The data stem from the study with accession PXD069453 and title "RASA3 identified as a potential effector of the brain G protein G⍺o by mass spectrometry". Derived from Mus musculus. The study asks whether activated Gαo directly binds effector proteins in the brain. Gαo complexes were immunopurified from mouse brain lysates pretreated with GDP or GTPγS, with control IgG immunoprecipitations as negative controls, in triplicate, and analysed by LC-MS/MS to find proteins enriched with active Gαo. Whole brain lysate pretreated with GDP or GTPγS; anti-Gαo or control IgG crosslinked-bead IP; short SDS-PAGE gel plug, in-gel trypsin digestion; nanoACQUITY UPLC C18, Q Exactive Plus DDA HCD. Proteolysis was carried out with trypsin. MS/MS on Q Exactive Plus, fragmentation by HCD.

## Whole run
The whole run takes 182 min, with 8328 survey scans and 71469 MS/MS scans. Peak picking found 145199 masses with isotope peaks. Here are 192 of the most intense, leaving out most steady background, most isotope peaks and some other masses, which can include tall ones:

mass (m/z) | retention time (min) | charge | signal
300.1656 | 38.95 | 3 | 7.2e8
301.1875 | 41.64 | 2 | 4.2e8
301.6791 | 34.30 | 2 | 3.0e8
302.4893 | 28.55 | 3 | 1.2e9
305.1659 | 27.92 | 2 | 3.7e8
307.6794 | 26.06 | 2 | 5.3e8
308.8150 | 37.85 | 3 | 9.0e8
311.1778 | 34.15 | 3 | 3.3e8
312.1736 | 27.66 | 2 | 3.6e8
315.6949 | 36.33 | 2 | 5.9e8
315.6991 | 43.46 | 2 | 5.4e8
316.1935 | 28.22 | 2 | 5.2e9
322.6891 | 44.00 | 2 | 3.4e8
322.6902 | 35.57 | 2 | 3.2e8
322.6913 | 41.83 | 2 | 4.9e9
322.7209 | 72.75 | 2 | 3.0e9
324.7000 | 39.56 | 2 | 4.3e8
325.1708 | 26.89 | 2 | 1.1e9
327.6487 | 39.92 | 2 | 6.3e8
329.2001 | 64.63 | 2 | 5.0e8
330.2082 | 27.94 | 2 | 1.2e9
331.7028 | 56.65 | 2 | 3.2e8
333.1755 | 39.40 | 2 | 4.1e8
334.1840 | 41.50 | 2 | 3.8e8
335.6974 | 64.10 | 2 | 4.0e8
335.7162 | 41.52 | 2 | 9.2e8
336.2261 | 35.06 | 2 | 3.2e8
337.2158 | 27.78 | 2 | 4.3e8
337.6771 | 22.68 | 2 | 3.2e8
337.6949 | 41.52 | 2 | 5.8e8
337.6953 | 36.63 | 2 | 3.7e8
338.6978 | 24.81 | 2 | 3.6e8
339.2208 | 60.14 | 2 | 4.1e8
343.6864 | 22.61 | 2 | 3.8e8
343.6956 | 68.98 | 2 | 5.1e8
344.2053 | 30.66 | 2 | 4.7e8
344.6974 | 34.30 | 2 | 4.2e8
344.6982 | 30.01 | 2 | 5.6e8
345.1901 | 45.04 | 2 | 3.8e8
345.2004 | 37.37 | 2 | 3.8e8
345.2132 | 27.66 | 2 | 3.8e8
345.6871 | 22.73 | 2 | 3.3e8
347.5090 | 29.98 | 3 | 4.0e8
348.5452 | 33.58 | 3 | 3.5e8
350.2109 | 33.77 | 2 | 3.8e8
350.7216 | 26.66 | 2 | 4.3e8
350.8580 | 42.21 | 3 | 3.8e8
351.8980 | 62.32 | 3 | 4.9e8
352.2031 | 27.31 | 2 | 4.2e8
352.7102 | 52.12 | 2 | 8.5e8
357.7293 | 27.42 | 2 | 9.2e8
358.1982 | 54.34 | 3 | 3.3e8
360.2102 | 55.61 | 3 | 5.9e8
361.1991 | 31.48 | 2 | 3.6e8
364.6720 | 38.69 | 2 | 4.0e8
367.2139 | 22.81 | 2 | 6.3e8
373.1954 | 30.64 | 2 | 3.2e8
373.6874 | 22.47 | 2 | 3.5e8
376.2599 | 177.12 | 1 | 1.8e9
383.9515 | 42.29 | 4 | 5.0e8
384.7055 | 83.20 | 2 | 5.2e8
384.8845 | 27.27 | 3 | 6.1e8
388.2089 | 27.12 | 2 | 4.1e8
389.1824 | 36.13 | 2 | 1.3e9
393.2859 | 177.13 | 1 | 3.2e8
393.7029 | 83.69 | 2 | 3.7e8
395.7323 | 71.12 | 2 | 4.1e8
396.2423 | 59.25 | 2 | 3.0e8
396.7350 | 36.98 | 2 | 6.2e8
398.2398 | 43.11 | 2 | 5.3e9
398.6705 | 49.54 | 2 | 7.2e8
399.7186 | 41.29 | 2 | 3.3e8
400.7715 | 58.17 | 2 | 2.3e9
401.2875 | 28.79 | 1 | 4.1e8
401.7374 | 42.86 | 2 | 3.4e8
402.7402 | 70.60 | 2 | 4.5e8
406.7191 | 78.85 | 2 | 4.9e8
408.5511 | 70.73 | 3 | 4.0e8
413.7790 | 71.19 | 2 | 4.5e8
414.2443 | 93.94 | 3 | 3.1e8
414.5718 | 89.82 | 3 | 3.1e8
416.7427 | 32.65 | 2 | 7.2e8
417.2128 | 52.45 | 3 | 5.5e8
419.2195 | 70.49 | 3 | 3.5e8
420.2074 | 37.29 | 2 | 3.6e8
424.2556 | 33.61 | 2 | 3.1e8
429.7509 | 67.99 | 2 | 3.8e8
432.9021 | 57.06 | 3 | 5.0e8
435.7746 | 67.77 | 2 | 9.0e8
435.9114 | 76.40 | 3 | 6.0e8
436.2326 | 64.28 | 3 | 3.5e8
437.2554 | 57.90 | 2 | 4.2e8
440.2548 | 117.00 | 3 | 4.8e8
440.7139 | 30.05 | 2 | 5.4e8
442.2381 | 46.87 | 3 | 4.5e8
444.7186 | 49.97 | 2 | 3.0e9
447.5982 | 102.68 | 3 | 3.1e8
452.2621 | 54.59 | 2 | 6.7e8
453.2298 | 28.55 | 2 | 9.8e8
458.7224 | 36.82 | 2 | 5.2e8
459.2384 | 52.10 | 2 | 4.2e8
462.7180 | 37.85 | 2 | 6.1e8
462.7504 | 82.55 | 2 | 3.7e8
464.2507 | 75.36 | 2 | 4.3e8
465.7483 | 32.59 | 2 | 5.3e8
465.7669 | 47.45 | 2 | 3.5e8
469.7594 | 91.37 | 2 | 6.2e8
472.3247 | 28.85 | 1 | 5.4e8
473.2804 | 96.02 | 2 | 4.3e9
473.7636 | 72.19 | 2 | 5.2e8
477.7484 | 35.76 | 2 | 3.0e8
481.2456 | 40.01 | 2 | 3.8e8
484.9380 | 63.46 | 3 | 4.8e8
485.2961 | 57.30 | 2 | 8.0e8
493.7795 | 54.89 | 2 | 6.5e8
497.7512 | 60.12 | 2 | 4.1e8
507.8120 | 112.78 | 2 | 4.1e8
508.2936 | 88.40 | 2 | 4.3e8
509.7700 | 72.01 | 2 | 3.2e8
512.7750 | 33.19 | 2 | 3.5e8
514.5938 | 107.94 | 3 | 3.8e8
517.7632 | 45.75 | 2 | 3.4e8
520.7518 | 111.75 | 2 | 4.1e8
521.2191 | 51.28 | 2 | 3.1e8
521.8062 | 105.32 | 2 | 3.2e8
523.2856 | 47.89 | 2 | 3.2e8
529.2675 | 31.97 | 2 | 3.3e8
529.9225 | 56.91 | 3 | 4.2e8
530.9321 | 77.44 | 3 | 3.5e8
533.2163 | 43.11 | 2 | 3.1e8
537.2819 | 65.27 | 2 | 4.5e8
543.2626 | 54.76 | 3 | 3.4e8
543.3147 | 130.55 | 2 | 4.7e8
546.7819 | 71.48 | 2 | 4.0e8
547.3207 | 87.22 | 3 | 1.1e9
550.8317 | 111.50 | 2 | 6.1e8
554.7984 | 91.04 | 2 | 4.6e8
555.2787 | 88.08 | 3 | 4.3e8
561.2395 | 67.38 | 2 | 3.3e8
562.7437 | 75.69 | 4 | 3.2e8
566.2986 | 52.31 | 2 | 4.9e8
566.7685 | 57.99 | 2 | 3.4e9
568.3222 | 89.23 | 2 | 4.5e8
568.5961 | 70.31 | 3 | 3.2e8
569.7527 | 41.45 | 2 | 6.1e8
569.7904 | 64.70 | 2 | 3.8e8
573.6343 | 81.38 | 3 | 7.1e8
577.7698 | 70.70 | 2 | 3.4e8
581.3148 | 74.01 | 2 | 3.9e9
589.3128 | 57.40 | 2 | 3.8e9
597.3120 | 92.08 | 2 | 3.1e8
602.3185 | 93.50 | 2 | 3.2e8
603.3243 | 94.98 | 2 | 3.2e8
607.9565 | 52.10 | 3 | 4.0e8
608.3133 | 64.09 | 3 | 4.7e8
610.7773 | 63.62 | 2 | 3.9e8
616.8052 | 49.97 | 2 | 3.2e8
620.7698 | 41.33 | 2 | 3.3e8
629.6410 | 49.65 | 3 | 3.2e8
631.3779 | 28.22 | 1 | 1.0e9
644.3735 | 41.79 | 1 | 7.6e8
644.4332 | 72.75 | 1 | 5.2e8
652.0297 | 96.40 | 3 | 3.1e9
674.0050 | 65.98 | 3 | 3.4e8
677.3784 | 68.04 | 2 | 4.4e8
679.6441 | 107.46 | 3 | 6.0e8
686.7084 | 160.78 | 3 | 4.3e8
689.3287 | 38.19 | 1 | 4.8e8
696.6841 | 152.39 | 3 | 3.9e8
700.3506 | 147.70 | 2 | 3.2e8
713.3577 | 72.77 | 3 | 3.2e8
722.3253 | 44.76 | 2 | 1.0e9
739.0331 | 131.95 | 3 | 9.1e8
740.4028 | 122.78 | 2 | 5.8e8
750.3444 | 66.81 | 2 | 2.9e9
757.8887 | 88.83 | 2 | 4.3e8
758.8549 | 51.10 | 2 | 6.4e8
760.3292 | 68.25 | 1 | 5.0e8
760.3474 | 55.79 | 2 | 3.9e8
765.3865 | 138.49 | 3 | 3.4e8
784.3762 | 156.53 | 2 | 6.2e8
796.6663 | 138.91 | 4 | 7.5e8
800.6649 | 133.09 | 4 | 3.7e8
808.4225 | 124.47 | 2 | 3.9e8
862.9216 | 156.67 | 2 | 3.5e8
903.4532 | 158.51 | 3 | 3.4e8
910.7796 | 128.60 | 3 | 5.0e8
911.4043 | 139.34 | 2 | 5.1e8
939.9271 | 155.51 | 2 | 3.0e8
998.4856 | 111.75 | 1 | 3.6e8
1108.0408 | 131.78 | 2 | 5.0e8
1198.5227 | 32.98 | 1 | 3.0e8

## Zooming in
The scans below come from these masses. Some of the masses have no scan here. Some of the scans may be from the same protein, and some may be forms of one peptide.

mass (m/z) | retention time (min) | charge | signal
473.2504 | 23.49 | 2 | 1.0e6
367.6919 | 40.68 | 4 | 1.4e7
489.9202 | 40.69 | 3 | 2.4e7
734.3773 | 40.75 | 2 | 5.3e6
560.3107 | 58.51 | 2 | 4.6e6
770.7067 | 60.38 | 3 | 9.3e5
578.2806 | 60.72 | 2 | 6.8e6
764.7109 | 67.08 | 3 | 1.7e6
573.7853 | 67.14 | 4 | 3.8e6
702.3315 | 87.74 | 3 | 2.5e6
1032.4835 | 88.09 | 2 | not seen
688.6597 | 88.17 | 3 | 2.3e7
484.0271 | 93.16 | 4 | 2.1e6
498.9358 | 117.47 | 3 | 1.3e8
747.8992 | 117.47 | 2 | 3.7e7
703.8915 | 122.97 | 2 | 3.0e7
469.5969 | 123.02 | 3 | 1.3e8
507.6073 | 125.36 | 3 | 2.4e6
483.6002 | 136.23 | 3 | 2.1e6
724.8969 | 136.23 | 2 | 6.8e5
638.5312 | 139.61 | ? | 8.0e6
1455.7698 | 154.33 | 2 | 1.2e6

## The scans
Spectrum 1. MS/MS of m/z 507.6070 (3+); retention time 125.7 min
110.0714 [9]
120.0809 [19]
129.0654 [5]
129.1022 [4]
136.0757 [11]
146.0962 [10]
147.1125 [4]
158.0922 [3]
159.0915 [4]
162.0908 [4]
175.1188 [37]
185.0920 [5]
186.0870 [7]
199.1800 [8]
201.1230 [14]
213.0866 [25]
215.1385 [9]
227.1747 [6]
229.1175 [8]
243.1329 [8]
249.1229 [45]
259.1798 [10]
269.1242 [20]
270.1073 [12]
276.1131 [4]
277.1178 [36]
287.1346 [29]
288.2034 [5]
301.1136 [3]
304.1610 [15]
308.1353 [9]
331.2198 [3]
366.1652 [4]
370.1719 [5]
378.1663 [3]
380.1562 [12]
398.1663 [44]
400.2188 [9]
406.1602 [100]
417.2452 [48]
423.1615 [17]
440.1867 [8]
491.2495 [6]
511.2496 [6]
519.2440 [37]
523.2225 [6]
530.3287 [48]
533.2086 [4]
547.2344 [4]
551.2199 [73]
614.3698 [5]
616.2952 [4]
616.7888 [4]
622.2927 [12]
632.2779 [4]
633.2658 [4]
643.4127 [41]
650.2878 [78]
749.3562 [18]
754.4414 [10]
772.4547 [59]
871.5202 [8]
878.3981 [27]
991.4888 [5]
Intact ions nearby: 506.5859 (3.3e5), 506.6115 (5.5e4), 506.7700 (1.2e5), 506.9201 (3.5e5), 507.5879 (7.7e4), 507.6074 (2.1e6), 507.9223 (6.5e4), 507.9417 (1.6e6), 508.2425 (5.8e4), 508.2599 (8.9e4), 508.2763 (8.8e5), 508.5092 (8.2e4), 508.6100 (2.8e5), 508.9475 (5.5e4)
Assignments: imm. H (110.0714); y1-NH3 (158.0922); y1 (175.1188); int. LL-CO (199.1800); int. VE-CO (201.1230); int. EL-CO (215.1385); int. LL (227.1747); int. VE (229.1175); int. EL (243.1329); b5^2+ (276.1131); y2-NH3 (287.1346); y2 (304.1610); b3 (308.1353); y3-NH3 (400.2188); y3 (417.2452); b4 (423.1615); a5 (523.2225); y4 (530.3287); b5-H2O (533.2086); b5 (551.2199); a6 (622.2927); b6-H2O (632.2779); b6-NH3 (633.2658); y5 (643.4127); b6 (650.2878); b7 (749.3562); y6-H2O (754.4414); y6 (772.4547); y7 (871.5202); b8 (878.3981); b9 (991.4888)
Match: [+26.0157]-SGHDQVVELLLER, 80%

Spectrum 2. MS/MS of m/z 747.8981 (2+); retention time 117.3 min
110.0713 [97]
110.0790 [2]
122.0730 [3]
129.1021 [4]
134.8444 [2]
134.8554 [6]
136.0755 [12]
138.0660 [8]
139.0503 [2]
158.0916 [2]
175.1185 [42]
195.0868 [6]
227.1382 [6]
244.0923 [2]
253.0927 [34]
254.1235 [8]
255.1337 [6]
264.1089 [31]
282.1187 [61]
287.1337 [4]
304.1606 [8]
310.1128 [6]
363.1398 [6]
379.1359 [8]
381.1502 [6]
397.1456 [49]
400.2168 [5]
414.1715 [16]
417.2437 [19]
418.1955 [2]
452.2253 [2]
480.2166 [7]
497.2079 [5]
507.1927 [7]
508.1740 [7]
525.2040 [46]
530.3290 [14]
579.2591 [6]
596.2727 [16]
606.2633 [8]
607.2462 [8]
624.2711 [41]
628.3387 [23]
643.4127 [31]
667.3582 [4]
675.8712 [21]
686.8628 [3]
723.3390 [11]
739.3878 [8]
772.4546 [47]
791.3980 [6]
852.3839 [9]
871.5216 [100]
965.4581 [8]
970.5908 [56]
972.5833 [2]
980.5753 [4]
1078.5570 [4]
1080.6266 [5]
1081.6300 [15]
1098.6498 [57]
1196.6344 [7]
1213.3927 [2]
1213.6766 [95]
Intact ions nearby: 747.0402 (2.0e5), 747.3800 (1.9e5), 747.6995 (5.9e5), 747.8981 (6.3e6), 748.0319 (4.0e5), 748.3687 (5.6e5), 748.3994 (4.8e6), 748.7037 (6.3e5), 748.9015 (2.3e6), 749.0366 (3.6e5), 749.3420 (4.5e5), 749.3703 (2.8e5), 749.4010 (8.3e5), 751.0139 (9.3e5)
Assignments: imm. H (110.0713); y1-NH3 (158.0916); y1 (175.1185); int. GH (195.0868); int. DQ (244.0923); int. HD (253.0927); a3 (254.1235); b3-H2O (264.1089); b3 (282.1187); y2-NH3 (287.1337); y2 (304.1606); int. GHD (310.1128); b4-H2O (379.1359); int. HDQ (381.1502); b4 (397.1456); y3-NH3 (400.2168); y3 (417.2437); int. HDQV (480.2166); a5 (497.2079); b5-H2O (507.1927); b5-NH3 (508.1740); b5 (525.2040); y4 (530.3290); a6 (596.2727); b6-H2O (606.2633); b6-NH3 (607.2462); b6 (624.2711); y5 (643.4127); y11-NH3^2+ (667.3582); y11^2+ (675.8712); b7 (723.3390); precursor-NH3^2+ (739.3878); y6 (772.4546); b8 (852.3839); y7 (871.5216); b9 (965.4581); y8 (970.5908); b10 (1078.5570); y9-NH3 (1081.6300); y9 (1098.6498); y10 (1213.6766)
Match: SGHDQVVELLLER, 99%

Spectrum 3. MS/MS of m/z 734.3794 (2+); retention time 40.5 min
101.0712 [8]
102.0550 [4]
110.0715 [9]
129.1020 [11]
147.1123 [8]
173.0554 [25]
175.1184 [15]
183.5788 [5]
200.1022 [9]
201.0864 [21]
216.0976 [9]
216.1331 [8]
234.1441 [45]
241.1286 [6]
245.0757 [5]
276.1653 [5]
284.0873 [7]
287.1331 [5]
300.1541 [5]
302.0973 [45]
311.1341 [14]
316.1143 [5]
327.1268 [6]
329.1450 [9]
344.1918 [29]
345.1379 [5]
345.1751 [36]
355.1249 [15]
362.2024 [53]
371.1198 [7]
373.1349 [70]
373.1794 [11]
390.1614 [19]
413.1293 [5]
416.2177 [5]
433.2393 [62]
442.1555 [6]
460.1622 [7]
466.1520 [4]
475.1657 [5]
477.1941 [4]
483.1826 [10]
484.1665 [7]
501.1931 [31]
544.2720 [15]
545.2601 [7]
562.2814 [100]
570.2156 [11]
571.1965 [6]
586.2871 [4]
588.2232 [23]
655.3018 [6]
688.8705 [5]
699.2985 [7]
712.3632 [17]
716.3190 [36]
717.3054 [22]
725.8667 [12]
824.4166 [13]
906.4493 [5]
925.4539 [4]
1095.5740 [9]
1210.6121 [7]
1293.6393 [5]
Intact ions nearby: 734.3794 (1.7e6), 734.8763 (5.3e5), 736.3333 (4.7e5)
Assignments: imm. H (110.0715); y1 (175.1184); b2-NH3 (241.1286); b3 (373.1794); precursor-NH3^2+ (725.8667); y7 (824.4166); y8 (925.4539); y10 (1095.5740); y11 (1210.6121); b12 (1293.6393)
Match: TRDGLTPLHC[+57.0215]AAR, 90%

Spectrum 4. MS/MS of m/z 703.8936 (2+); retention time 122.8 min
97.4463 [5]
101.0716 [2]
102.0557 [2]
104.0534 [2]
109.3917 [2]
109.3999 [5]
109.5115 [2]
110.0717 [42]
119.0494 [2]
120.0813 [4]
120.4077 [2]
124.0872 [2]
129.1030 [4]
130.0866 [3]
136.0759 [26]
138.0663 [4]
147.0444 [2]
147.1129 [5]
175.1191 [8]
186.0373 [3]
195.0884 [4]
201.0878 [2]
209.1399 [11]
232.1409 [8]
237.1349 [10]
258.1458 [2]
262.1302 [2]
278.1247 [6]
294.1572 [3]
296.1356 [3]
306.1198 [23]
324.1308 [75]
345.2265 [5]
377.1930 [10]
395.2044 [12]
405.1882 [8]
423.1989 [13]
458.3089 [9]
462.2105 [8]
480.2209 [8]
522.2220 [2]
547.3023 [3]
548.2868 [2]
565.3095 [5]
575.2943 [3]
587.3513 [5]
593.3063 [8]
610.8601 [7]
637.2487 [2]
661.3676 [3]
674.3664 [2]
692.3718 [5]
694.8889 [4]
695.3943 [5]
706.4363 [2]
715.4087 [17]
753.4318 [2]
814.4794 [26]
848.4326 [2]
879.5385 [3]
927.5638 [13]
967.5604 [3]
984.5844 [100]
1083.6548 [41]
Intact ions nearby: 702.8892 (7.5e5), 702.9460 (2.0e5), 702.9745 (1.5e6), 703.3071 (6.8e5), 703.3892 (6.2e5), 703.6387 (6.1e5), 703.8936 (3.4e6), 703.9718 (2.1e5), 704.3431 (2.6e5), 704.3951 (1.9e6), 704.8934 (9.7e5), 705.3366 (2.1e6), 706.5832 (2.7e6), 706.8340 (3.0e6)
Assignments: imm. Q (101.0716); a1 (102.0557); imm. H (110.0717); y1 (175.1191); int. GH (195.0884); int. HV-CO (209.1399); y2 (232.1409); int. HV (237.1349); int. GHV (294.1572); a3 (296.1356); b3-H2O (306.1198); b3 (324.1308); y3 (345.2265); a4 (395.2044); b4-H2O (405.1882); b4 (423.1989); y4 (458.3089); b5-H2O (462.2105); b5 (480.2209); a6 (565.3095); b6-H2O (575.2943); y5 (587.3513); b6 (593.3063); y11^2+ (610.8601); b7-H2O (674.3664); b7 (692.3718); precursor-H2O^2+ (694.8889); precursor-H2O^2+ isotope (695.3943); y6 (715.4087); y7 (814.4794); y8 (927.5638); y9-NH3 (967.5604); y9 (984.5844); y10 (1083.6548)
Match: EGHVGLVQELLGR, 99%

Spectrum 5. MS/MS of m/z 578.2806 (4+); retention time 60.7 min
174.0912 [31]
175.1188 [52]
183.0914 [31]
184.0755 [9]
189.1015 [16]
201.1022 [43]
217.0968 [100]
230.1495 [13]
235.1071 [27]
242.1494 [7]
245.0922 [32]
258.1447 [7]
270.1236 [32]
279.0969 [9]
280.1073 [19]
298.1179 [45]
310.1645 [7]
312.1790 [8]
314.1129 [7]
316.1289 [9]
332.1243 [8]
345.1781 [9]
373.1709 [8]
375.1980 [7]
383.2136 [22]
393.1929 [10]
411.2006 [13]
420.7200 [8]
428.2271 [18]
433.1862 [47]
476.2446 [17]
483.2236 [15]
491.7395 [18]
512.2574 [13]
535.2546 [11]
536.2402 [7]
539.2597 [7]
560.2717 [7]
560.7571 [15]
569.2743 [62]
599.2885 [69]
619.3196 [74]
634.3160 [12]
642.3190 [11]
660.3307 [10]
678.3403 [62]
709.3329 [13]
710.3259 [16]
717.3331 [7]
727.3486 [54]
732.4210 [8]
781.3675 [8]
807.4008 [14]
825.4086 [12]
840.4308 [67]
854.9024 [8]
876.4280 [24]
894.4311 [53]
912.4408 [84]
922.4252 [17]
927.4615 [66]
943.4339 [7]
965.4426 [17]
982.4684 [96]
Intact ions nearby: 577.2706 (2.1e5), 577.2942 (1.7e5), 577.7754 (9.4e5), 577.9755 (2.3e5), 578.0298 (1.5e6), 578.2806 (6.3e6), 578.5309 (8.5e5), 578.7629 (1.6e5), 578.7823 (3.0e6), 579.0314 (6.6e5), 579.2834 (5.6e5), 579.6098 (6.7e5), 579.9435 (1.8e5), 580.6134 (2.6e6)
Assignments: no ion series assigned
Match: no reliable match

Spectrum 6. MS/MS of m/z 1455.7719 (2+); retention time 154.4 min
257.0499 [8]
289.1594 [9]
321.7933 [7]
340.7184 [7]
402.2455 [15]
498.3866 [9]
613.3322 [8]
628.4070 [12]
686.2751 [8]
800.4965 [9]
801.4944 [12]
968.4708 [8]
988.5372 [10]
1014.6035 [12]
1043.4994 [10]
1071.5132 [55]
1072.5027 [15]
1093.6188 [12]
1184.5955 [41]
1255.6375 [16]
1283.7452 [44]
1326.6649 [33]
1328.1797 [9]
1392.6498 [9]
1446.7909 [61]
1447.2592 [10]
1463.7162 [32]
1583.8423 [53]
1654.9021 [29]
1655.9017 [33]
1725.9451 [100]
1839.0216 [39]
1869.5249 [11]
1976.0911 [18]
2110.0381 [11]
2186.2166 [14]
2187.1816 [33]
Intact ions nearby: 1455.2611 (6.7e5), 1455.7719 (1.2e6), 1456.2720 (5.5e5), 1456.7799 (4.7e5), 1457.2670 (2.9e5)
Assignments: y2 (289.1594); y3 (402.2455); y5 (628.4070); y7 (800.4965); y7 isotope (801.4944); y18^2+ (988.5372); b10 (1071.5132); y20^2+ (1093.6188); b11 (1184.5955); b12 (1255.6375); y12 (1283.7452); b13 (1326.6649); y13 (1446.7909); b14 (1463.7162); y14 (1583.8423); y15 (1654.9021); y15 isotope (1655.9017); y16 (1725.9451); y17 (1839.0216); y18 (1976.0911); b20 (2110.0381); y20 (2186.2166)
Match: TTESGFTPLHIAAHYGNVNVATLLLNR picked at isotope +1, 90%

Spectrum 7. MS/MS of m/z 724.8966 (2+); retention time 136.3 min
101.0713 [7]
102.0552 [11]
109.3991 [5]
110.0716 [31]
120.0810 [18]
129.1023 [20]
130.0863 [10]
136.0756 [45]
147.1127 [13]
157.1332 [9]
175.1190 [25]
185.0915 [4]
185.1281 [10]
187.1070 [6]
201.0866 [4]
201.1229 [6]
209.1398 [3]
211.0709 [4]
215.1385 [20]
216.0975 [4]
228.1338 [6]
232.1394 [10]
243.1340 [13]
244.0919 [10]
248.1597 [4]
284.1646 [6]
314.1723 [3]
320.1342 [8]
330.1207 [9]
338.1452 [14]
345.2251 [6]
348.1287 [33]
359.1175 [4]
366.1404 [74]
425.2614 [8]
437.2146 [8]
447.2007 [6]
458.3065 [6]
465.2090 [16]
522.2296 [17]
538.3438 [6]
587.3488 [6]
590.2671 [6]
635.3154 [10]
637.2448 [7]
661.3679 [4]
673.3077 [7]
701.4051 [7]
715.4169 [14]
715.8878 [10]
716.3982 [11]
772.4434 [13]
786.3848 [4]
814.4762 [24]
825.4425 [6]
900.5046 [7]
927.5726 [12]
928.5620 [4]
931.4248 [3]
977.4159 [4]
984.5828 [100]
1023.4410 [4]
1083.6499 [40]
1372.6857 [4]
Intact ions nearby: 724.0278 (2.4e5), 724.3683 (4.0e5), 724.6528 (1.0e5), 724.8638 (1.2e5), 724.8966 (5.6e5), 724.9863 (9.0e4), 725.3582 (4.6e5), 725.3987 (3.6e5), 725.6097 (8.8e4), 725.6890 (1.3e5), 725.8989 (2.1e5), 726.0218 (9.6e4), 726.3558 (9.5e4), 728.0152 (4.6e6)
Relative to scan 4, the neutral mass is about 42.01 Da heavier. Recurring here: that scan's y2, y3, y4, y5, y6, y7, y9 and y10. Shifted by that mass: scan 4's b3 to 366.1404, b4 to 465.2090, b5 to 522.2296, b6 to 635.3154.
Assignments: imm. Q (101.0713); imm. E (102.0552); imm. H (110.0716); y1 (175.1190); a2 (201.0866); b2-H2O (211.0709); int. EL-CO (215.1385); int. VQ (228.1338); y2 (232.1394); int. EL (243.1340); a3 (338.1452); y3 (345.2251); b3-H2O (348.1287); b3 (366.1404); a4 (437.2146); b4-H2O (447.2007); y4 (458.3065); b4 (465.2090); b5 (522.2296); y5 (587.3488); b6 (635.3154); y6 (715.4169); precursor-H2O^2+ (715.8878); y7 (814.4762); y9 (984.5828); y10 (1083.6499)
Match: [+42.0106]-EGHVGLVQELLGR, 85%

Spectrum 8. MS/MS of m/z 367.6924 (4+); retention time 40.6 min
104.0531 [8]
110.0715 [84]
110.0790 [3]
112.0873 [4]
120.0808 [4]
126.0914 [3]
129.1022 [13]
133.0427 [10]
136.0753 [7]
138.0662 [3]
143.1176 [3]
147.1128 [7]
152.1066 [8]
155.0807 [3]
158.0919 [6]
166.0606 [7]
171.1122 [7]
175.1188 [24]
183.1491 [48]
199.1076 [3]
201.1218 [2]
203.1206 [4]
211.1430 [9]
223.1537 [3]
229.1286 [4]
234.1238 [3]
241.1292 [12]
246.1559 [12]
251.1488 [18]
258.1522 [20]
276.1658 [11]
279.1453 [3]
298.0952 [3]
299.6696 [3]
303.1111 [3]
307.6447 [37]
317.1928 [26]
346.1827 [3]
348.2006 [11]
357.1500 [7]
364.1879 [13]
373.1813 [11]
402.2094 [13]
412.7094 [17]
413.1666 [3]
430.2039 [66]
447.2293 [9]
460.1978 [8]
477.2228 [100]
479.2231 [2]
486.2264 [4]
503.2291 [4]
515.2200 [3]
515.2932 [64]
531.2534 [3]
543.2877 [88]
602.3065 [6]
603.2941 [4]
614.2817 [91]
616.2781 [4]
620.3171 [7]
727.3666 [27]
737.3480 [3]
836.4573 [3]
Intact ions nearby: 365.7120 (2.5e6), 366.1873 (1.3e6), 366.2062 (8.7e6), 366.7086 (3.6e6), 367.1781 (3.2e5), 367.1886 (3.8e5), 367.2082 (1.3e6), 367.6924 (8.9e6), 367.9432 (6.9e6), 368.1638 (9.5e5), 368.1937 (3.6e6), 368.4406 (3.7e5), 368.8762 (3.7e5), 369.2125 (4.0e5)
Assignments: imm. H (110.0715); imm. R-NH3 (112.0873); imm. C(cam) (133.0427); int. GL-CO (143.1176); y1-NH3 (158.0919); int. GL (171.1122); y1 (175.1188); int. PL-CO (183.1491); int. TP (199.1076); int. PL (211.1430); int. LH-CO (223.1537); y2-NH3 (229.1286); b2-NH3 (241.1292); y2 (246.1559); int. LH (251.1488); b2 (258.1522); int. HC[+57.0215] (298.0952); int. C[+57.0215]AA (303.1111); y5^2+ (307.6447); y3 (317.1928); int. PLH (348.2006); y6^2+ (364.1879); b3 (373.1813); a4 (402.2094); y7^2+ (412.7094); b4 (430.2039); y4-NH3 (460.1978); y4 (477.2228); a5 (515.2932); b5 (543.2877); b11-NH3^2+ (603.2941); y5 (614.2817); y6 (727.3666); b8-H2O (836.4573)
Match: TRDGLTPLHC[+57.0215]AAR, 99%

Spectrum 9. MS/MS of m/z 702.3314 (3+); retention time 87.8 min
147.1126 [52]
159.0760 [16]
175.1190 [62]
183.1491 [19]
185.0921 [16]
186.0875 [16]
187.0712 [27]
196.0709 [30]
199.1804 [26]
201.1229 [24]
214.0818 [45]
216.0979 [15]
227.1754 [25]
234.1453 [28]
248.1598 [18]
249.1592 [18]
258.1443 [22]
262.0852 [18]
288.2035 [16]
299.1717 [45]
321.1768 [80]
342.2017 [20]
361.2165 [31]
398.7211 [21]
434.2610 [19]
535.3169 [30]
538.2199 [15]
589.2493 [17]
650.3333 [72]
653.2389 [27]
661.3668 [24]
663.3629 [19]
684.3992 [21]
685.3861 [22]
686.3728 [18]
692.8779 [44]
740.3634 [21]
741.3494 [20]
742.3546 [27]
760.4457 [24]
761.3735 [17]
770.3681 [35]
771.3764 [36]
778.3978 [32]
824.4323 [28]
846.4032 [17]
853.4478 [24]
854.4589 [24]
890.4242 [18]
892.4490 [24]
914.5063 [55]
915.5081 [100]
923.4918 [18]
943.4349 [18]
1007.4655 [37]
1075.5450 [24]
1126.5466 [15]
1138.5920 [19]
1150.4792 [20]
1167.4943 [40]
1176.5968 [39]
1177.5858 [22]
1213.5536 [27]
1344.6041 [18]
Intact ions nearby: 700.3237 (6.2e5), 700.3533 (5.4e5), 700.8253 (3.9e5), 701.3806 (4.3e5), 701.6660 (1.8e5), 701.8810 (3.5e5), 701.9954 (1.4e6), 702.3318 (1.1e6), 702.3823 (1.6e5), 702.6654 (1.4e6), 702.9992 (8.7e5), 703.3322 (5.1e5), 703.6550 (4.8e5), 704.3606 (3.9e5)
Assignments: y1 (147.1126); a2 (186.0875); b2-H2O (196.0709); b2 (214.0818); a3 (299.1717); y13^2+ (741.3494); y6 (771.3764); y15^2+ (846.4032); b8 (892.4490); y8 (943.4349); y11 (1213.5536); y12 (1344.6041)
Match: [+42.0106]-NGLSPLHMAAQGDHVEC[+57.0215]VK, 35%

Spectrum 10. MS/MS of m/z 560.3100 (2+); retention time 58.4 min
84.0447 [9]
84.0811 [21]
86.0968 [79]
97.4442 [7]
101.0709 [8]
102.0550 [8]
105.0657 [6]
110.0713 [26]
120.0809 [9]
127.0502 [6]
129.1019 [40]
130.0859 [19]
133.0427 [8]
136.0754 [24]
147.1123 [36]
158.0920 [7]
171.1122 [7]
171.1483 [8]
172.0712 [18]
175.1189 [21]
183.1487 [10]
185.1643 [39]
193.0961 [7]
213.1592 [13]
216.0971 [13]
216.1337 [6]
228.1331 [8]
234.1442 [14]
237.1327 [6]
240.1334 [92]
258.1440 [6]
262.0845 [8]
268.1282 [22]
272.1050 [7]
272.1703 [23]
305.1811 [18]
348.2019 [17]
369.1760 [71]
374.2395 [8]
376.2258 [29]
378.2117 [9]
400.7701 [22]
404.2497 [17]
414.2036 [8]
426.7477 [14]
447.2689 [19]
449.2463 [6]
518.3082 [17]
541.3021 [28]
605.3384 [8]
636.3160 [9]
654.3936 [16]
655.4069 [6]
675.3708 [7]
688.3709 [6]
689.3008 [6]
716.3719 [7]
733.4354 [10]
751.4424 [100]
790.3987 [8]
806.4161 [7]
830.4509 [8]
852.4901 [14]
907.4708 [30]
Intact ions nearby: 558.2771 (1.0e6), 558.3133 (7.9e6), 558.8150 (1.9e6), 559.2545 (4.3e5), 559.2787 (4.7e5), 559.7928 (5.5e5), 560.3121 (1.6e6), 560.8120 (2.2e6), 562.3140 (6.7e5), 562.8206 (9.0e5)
Assignments: imm. K-NH3 (84.0811); imm. L/I (86.0968); imm. H (110.0713); a2 (127.0502); y1-H2O (129.1019); y1-NH3 (130.0859); y1 (147.1123); int. GI (171.1122); y2-H2O (216.1337); y2 (234.1442); int. HV (237.1327); a3 (240.1334); int. VAS (258.1440); b3 (268.1282); y3 (305.1811); int. PLH (348.2019); b4 (369.1760); y7^2+ (376.2258); y4 (404.2497); y8^2+ (426.7477); int. PLHV (447.2689); int. TPLH (449.2463); int. PLHVA (518.3082); y5 (541.3021); int. PLHVAS (605.3384); y6 (654.3936); a7 (688.3709); b7 (716.3719); y7-H2O (733.4354); y7 (751.4424); y8 (852.4901)
Match: N[-17.0265]GITPLHVASK, 40%

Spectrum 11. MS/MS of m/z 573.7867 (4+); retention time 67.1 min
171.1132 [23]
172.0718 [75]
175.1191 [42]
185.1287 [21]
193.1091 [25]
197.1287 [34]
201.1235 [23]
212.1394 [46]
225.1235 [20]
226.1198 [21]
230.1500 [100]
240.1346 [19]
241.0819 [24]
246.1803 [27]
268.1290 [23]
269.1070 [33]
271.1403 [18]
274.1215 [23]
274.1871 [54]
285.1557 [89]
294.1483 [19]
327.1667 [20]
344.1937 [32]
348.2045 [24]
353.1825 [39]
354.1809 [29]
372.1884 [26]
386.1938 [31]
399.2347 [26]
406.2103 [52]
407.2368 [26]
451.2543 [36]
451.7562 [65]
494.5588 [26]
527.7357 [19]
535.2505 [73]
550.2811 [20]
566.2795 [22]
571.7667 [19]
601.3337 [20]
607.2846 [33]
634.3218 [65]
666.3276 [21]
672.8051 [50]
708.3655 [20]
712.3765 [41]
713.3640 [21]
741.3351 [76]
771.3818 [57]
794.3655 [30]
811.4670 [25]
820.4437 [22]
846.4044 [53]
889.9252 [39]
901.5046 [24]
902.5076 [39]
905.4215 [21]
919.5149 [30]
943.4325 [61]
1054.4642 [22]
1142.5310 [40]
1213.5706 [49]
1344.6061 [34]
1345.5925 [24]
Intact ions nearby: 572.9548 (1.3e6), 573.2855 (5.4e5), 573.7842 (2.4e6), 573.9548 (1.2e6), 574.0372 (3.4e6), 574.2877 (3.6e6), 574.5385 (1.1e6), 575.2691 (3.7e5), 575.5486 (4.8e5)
Assignments: int. GL (171.1132); int. NG (172.0718); int. LS (201.1235); b2-H2O (212.1394); b2 (230.1500); y2 (246.1803); y4^2+ (268.1290); int. HM (269.1070); int. AAQ (271.1403); int. MAA (274.1215); int. NGL (285.1557); b3-NH3 (327.1667); b3 (344.1937); int. PLH (348.2045); int. NGLS (372.1884); y6^2+ (386.1938); y3 (406.2103); y13^3+ (494.5588); y9-NH3^2+ (527.7357); y4 (535.2505); int. PLHMA (550.2811); y10^2+ (571.7667); b6 (601.3337); y11^2+ (607.2846); y5 (634.3218); y12^2+ (672.8051); y13^2+ (741.3351); y6 (771.3818); b8 (811.4670); y15^2+ (846.4044); y16^2+ (889.9252); y8 (943.4325); y9-NH3 (1054.4642); y10 (1142.5310); y11 (1213.5706); y12 (1344.6061)
Match: TKNGLSPLHMAAQGDHVEC[+57.0215]VK, 99%

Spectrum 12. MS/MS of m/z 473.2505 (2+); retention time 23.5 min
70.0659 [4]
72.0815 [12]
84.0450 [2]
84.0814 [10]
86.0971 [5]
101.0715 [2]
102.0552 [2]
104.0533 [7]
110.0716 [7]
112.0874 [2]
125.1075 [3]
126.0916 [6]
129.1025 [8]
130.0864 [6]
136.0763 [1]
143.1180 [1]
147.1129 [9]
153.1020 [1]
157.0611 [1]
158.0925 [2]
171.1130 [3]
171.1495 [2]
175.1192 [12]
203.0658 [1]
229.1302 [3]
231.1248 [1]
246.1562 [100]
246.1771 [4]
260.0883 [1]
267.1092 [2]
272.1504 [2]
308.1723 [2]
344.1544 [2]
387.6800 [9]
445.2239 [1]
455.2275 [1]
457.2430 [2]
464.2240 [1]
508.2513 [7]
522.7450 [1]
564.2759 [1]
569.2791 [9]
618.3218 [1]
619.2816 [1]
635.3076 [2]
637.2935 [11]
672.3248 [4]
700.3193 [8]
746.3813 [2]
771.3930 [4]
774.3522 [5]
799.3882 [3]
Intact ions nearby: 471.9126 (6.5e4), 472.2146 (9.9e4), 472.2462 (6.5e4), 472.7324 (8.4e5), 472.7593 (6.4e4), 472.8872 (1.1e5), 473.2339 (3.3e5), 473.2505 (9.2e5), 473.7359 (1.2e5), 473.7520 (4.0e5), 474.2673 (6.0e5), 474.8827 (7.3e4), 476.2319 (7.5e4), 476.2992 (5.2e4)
Assignments: imm. V (72.0815); imm. K-NH3 (84.0814); imm. M (104.0533); imm. R-NH3 (112.0874); y1-H2O (129.1025); y1-NH3 (130.0864); y1 (147.1129); b5 (569.2791); a6 (672.3248); b6 (700.3193); a7 (771.3930); b7 (799.3882)
Match: [+26.0157]-RGNTNMVK, 50%

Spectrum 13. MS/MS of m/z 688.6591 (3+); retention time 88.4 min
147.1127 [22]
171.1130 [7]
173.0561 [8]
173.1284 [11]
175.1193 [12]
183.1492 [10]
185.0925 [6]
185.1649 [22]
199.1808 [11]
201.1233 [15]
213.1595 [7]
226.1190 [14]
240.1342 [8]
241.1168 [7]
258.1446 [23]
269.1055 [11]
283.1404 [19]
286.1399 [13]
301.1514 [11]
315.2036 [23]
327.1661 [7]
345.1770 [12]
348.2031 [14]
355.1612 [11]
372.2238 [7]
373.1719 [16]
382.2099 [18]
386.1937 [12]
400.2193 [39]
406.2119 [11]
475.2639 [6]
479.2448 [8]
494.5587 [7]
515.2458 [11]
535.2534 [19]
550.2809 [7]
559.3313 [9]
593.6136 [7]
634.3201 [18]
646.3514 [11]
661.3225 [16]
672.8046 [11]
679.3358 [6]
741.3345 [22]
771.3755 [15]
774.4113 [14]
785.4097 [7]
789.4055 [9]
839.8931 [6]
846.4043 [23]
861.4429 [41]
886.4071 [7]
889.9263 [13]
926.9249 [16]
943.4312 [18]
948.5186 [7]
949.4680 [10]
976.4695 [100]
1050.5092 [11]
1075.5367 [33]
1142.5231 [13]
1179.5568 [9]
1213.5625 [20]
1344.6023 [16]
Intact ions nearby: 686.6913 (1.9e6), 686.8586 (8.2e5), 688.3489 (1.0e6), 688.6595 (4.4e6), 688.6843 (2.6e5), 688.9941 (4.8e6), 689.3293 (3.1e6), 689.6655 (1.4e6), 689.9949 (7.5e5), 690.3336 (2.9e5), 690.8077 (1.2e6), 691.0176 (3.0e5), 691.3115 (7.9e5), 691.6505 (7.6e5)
Relative to scan 11, this peptide measures about 228.16 Da lighter. The peaks in common include that scan's y8, y10, y11, y12, y12^2+, y13^2+, y15^2+ and y16^2+. Shifted by that mass: scan 11's b6 to 373.1719 (b4 here).
Assignments: y1 (147.1127); int. GL (171.1130); b2 (173.0561); int. LS-CO (173.1284); int. SP (185.0925); int. LS (201.1233); a3 (258.1446); int. HM (269.1055); b3 (286.1399); a4 (345.1770); int. PLH (348.2031); b4-H2O (355.1612); b4 (373.1719); y6^2+ (386.1937); y3 (406.2119); int. PLHM (479.2448); y4 (535.2534); int. PLHMA (550.2809); y16^3+ (593.6136); y5 (634.3201); y12^2+ (672.8046); y13^2+ (741.3345); y6 (771.3755); y15^2+ (846.4043); y7 (886.4071); y16^2+ (889.9263); y8 (943.4312); y10 (1142.5231); y11 (1213.5625); y12 (1344.6023)
Match: N[+0.9840]GLSPLHMAAQGDHVEC[+57.0215]VK, 95%

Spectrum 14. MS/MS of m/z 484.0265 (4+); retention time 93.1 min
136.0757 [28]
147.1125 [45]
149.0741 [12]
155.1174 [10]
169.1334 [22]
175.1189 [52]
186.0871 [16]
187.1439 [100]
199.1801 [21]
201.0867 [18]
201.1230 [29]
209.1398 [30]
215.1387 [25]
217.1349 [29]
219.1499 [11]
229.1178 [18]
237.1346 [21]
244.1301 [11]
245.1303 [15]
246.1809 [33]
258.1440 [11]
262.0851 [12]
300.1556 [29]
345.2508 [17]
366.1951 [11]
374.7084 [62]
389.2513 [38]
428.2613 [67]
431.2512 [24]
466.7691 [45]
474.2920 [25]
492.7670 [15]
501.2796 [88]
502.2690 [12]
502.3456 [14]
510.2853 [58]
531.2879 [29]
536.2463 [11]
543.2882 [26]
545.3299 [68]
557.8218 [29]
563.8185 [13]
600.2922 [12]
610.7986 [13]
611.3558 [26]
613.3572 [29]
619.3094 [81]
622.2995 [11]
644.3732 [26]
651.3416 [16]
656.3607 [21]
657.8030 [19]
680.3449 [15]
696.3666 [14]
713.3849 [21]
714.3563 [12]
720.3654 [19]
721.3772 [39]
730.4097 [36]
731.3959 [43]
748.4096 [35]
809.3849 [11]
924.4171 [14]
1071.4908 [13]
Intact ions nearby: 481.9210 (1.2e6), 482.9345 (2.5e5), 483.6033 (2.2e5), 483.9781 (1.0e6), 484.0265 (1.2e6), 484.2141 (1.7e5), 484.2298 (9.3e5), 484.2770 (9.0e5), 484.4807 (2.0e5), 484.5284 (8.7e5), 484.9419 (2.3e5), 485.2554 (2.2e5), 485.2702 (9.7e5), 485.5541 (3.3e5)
Assignments: y1 (147.1125); b1 (155.1174); int. GQ (186.0871); int. AE (201.0867); int. SL (201.1230); int. EV (229.1178); y2 (246.1809); int. AEV (300.1556); y3 (345.2508); b7-NH3^2+ (366.1951); b7^2+ (374.7084); b8^2+ (431.2512); b9^2+ (466.7691); y4 (474.2920); y10-NH3^2+ (492.7670); y10^2+ (501.2796); b10^2+ (510.2853); y5 (545.3299); b11-H2O^2+ (557.8218); b6 (611.3558); y6-NH3 (656.3607); y7-NH3 (713.3849); y7 (730.4097); b7 (748.4096)
Match: [+26.0157]-KGNTALHIASLAGQAEVVK, 75%

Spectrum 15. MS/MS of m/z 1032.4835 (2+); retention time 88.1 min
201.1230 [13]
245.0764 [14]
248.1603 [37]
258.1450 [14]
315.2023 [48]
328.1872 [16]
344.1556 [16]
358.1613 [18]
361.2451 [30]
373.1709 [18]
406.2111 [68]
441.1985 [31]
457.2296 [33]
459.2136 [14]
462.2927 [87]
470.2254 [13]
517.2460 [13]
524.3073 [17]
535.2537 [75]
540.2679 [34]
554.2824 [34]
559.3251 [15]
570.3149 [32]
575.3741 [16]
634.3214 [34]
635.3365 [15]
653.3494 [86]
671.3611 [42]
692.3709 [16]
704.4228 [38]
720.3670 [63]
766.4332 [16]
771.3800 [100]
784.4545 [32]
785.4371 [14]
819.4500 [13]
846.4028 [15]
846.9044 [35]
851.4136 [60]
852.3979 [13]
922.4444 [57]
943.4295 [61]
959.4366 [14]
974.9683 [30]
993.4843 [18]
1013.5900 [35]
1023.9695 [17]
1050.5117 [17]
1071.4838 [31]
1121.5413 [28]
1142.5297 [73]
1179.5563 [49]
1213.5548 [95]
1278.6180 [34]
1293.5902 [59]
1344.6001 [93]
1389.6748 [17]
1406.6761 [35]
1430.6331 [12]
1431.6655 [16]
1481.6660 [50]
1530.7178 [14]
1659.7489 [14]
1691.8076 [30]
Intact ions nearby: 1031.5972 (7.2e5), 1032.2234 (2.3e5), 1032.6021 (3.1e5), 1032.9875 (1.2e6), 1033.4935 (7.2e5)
The same neutral mass as scan 13, at another charge and at about the same time. The peaks in common include scan 13's y4, y5, y6, y8, y10, y11, y12 and y15^2+.
Assignments: int. LS (201.1230); a3 (258.1450); b4 (373.1709); y3 (406.2111); b5 (470.2254); y4-H2O (517.2460); y4 (535.2537); y5 (634.3214); a7 (692.3709); b7 (720.3670); y6 (771.3800); y15^2+ (846.4028); b8 (851.4136); b9 (922.4444); y8 (943.4295); b18^2+ (959.4366); y18^2+ (974.9683); b10 (993.4843); precursor-NH3^2+ (1023.9695); y9 (1071.4838); b11 (1121.5413); y10 (1142.5297); y11 (1213.5548); b13 (1293.5902); y12 (1344.6001); b14 (1430.6331); y13 (1481.6660); y15 (1691.8076)
Match: N[+0.9840]GLSPLHMAAQGDHVEC[+57.0215]VK, 99%

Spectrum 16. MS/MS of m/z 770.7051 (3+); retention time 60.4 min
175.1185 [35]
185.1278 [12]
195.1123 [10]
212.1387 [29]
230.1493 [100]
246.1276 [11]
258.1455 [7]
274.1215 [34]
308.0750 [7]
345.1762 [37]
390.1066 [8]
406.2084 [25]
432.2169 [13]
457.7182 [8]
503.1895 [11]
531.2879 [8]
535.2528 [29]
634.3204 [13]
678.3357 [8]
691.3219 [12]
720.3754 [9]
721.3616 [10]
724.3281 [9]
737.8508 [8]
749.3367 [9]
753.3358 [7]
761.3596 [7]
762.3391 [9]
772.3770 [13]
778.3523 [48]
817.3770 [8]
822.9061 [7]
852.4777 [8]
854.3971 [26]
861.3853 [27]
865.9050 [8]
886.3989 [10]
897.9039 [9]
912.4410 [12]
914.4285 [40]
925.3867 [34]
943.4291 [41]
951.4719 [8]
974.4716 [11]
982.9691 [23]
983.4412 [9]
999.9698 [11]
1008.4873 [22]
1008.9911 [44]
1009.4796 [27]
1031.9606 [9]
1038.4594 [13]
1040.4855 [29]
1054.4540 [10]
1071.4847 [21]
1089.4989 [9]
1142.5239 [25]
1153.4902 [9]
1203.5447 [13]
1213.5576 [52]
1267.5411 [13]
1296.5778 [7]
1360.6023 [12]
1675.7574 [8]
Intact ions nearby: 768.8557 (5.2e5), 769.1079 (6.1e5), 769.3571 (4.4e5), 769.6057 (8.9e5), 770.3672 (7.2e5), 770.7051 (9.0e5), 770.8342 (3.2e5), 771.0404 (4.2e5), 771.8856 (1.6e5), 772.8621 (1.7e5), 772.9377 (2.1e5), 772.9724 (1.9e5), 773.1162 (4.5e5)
Assignments: b2-H2O (212.1387); b2 (230.1493); b5^2+ (258.1455); b3 (345.1762); y3 (406.2084); y4 (535.2528); y5 (634.3204); y13^2+ (749.3367); b15-NH3^2+ (761.3596); y15^2+ (854.3971); y7 (886.3989); y16^2+ (897.9039); y8 (943.4291); y18^2+ (982.9691); y19-CH4SO^2+ (1008.4873); y19-CH4SO^2+ isotope (1008.9911); y19-NH3^2+ (1031.9606); y19^2+ (1040.4855); y9-NH3 (1054.4540); y9 (1071.4847); y10 (1142.5239); y11 (1213.5576); y12 (1360.6023)
Match: TKN[+0.9840]GLSPLHM[+15.9949]AAQGDHVEC[+57.0215]VK picked at isotope +1, 90%

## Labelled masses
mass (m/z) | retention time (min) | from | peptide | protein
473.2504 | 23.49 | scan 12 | [+26.0157]-RGNTNMVK (only a guess) | Ank2, if the peptide is right
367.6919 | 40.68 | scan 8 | TRDGLTPLHC[+57.0215]AAR | Ank2
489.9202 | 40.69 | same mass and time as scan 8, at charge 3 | TRDGLTPLHC[+57.0215]AAR | Ank2
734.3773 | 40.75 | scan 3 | TRDGLTPLHC[+57.0215]AAR | Ank2
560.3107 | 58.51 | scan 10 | N[-17.0265]GITPLHVASK (only a guess) | Ank2, if the peptide is right
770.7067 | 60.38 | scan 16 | TKN[+0.9840]GLSPLHM[+15.9949]AAQGDHVEC[+57.0215]VK picked at isotope +1 | Ank2
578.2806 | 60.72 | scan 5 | not assigned | -
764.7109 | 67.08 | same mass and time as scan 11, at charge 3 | TKNGLSPLHMAAQGDHVEC[+57.0215]VK | Ank2
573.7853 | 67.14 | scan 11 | TKNGLSPLHMAAQGDHVEC[+57.0215]VK | Ank2
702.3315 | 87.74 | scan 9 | [+42.0106]-NGLSPLHMAAQGDHVEC[+57.0215]VK (only a guess) | Ank2, if the peptide is right
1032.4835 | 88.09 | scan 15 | N[+0.9840]GLSPLHMAAQGDHVEC[+57.0215]VK | Ank2
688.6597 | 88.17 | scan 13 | N[+0.9840]GLSPLHMAAQGDHVEC[+57.0215]VK | Ank2
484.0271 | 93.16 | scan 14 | [+26.0157]-KGNTALHIASLAGQAEVVK (uncertain) | Ank2 (or a close relative), if the peptide is right
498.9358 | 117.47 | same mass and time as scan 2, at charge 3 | SGHDQVVELLLER | Ank2
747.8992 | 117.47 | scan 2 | SGHDQVVELLLER | Ank2
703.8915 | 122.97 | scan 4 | EGHVGLVQELLGR | Ank2
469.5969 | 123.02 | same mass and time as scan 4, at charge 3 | EGHVGLVQELLGR | Ank2
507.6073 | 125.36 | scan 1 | [+26.0157]-SGHDQVVELLLER (uncertain) | Ank2, if the peptide is right
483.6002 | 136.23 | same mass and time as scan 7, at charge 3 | [+42.0106]-EGHVGLVQELLGR | Ank2
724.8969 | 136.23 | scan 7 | [+42.0106]-EGHVGLVQELLGR | Ank2
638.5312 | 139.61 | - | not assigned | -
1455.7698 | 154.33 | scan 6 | TTESGFTPLHIAAHYGNVNVATLLLNR picked at isotope +1 | Ank2

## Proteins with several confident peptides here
- Scans 2, 3, 4, 6, 7, 8, 11, 13, 15 and 16: 6 peptides of Ankyrin-2 (Ank2, Q8C8R3). These scans cover residues 74-86, 229-255, 296-321 and 329-349 of its 3898 residues. Scans 1, 9, 10, 12 and 14 may belong here too.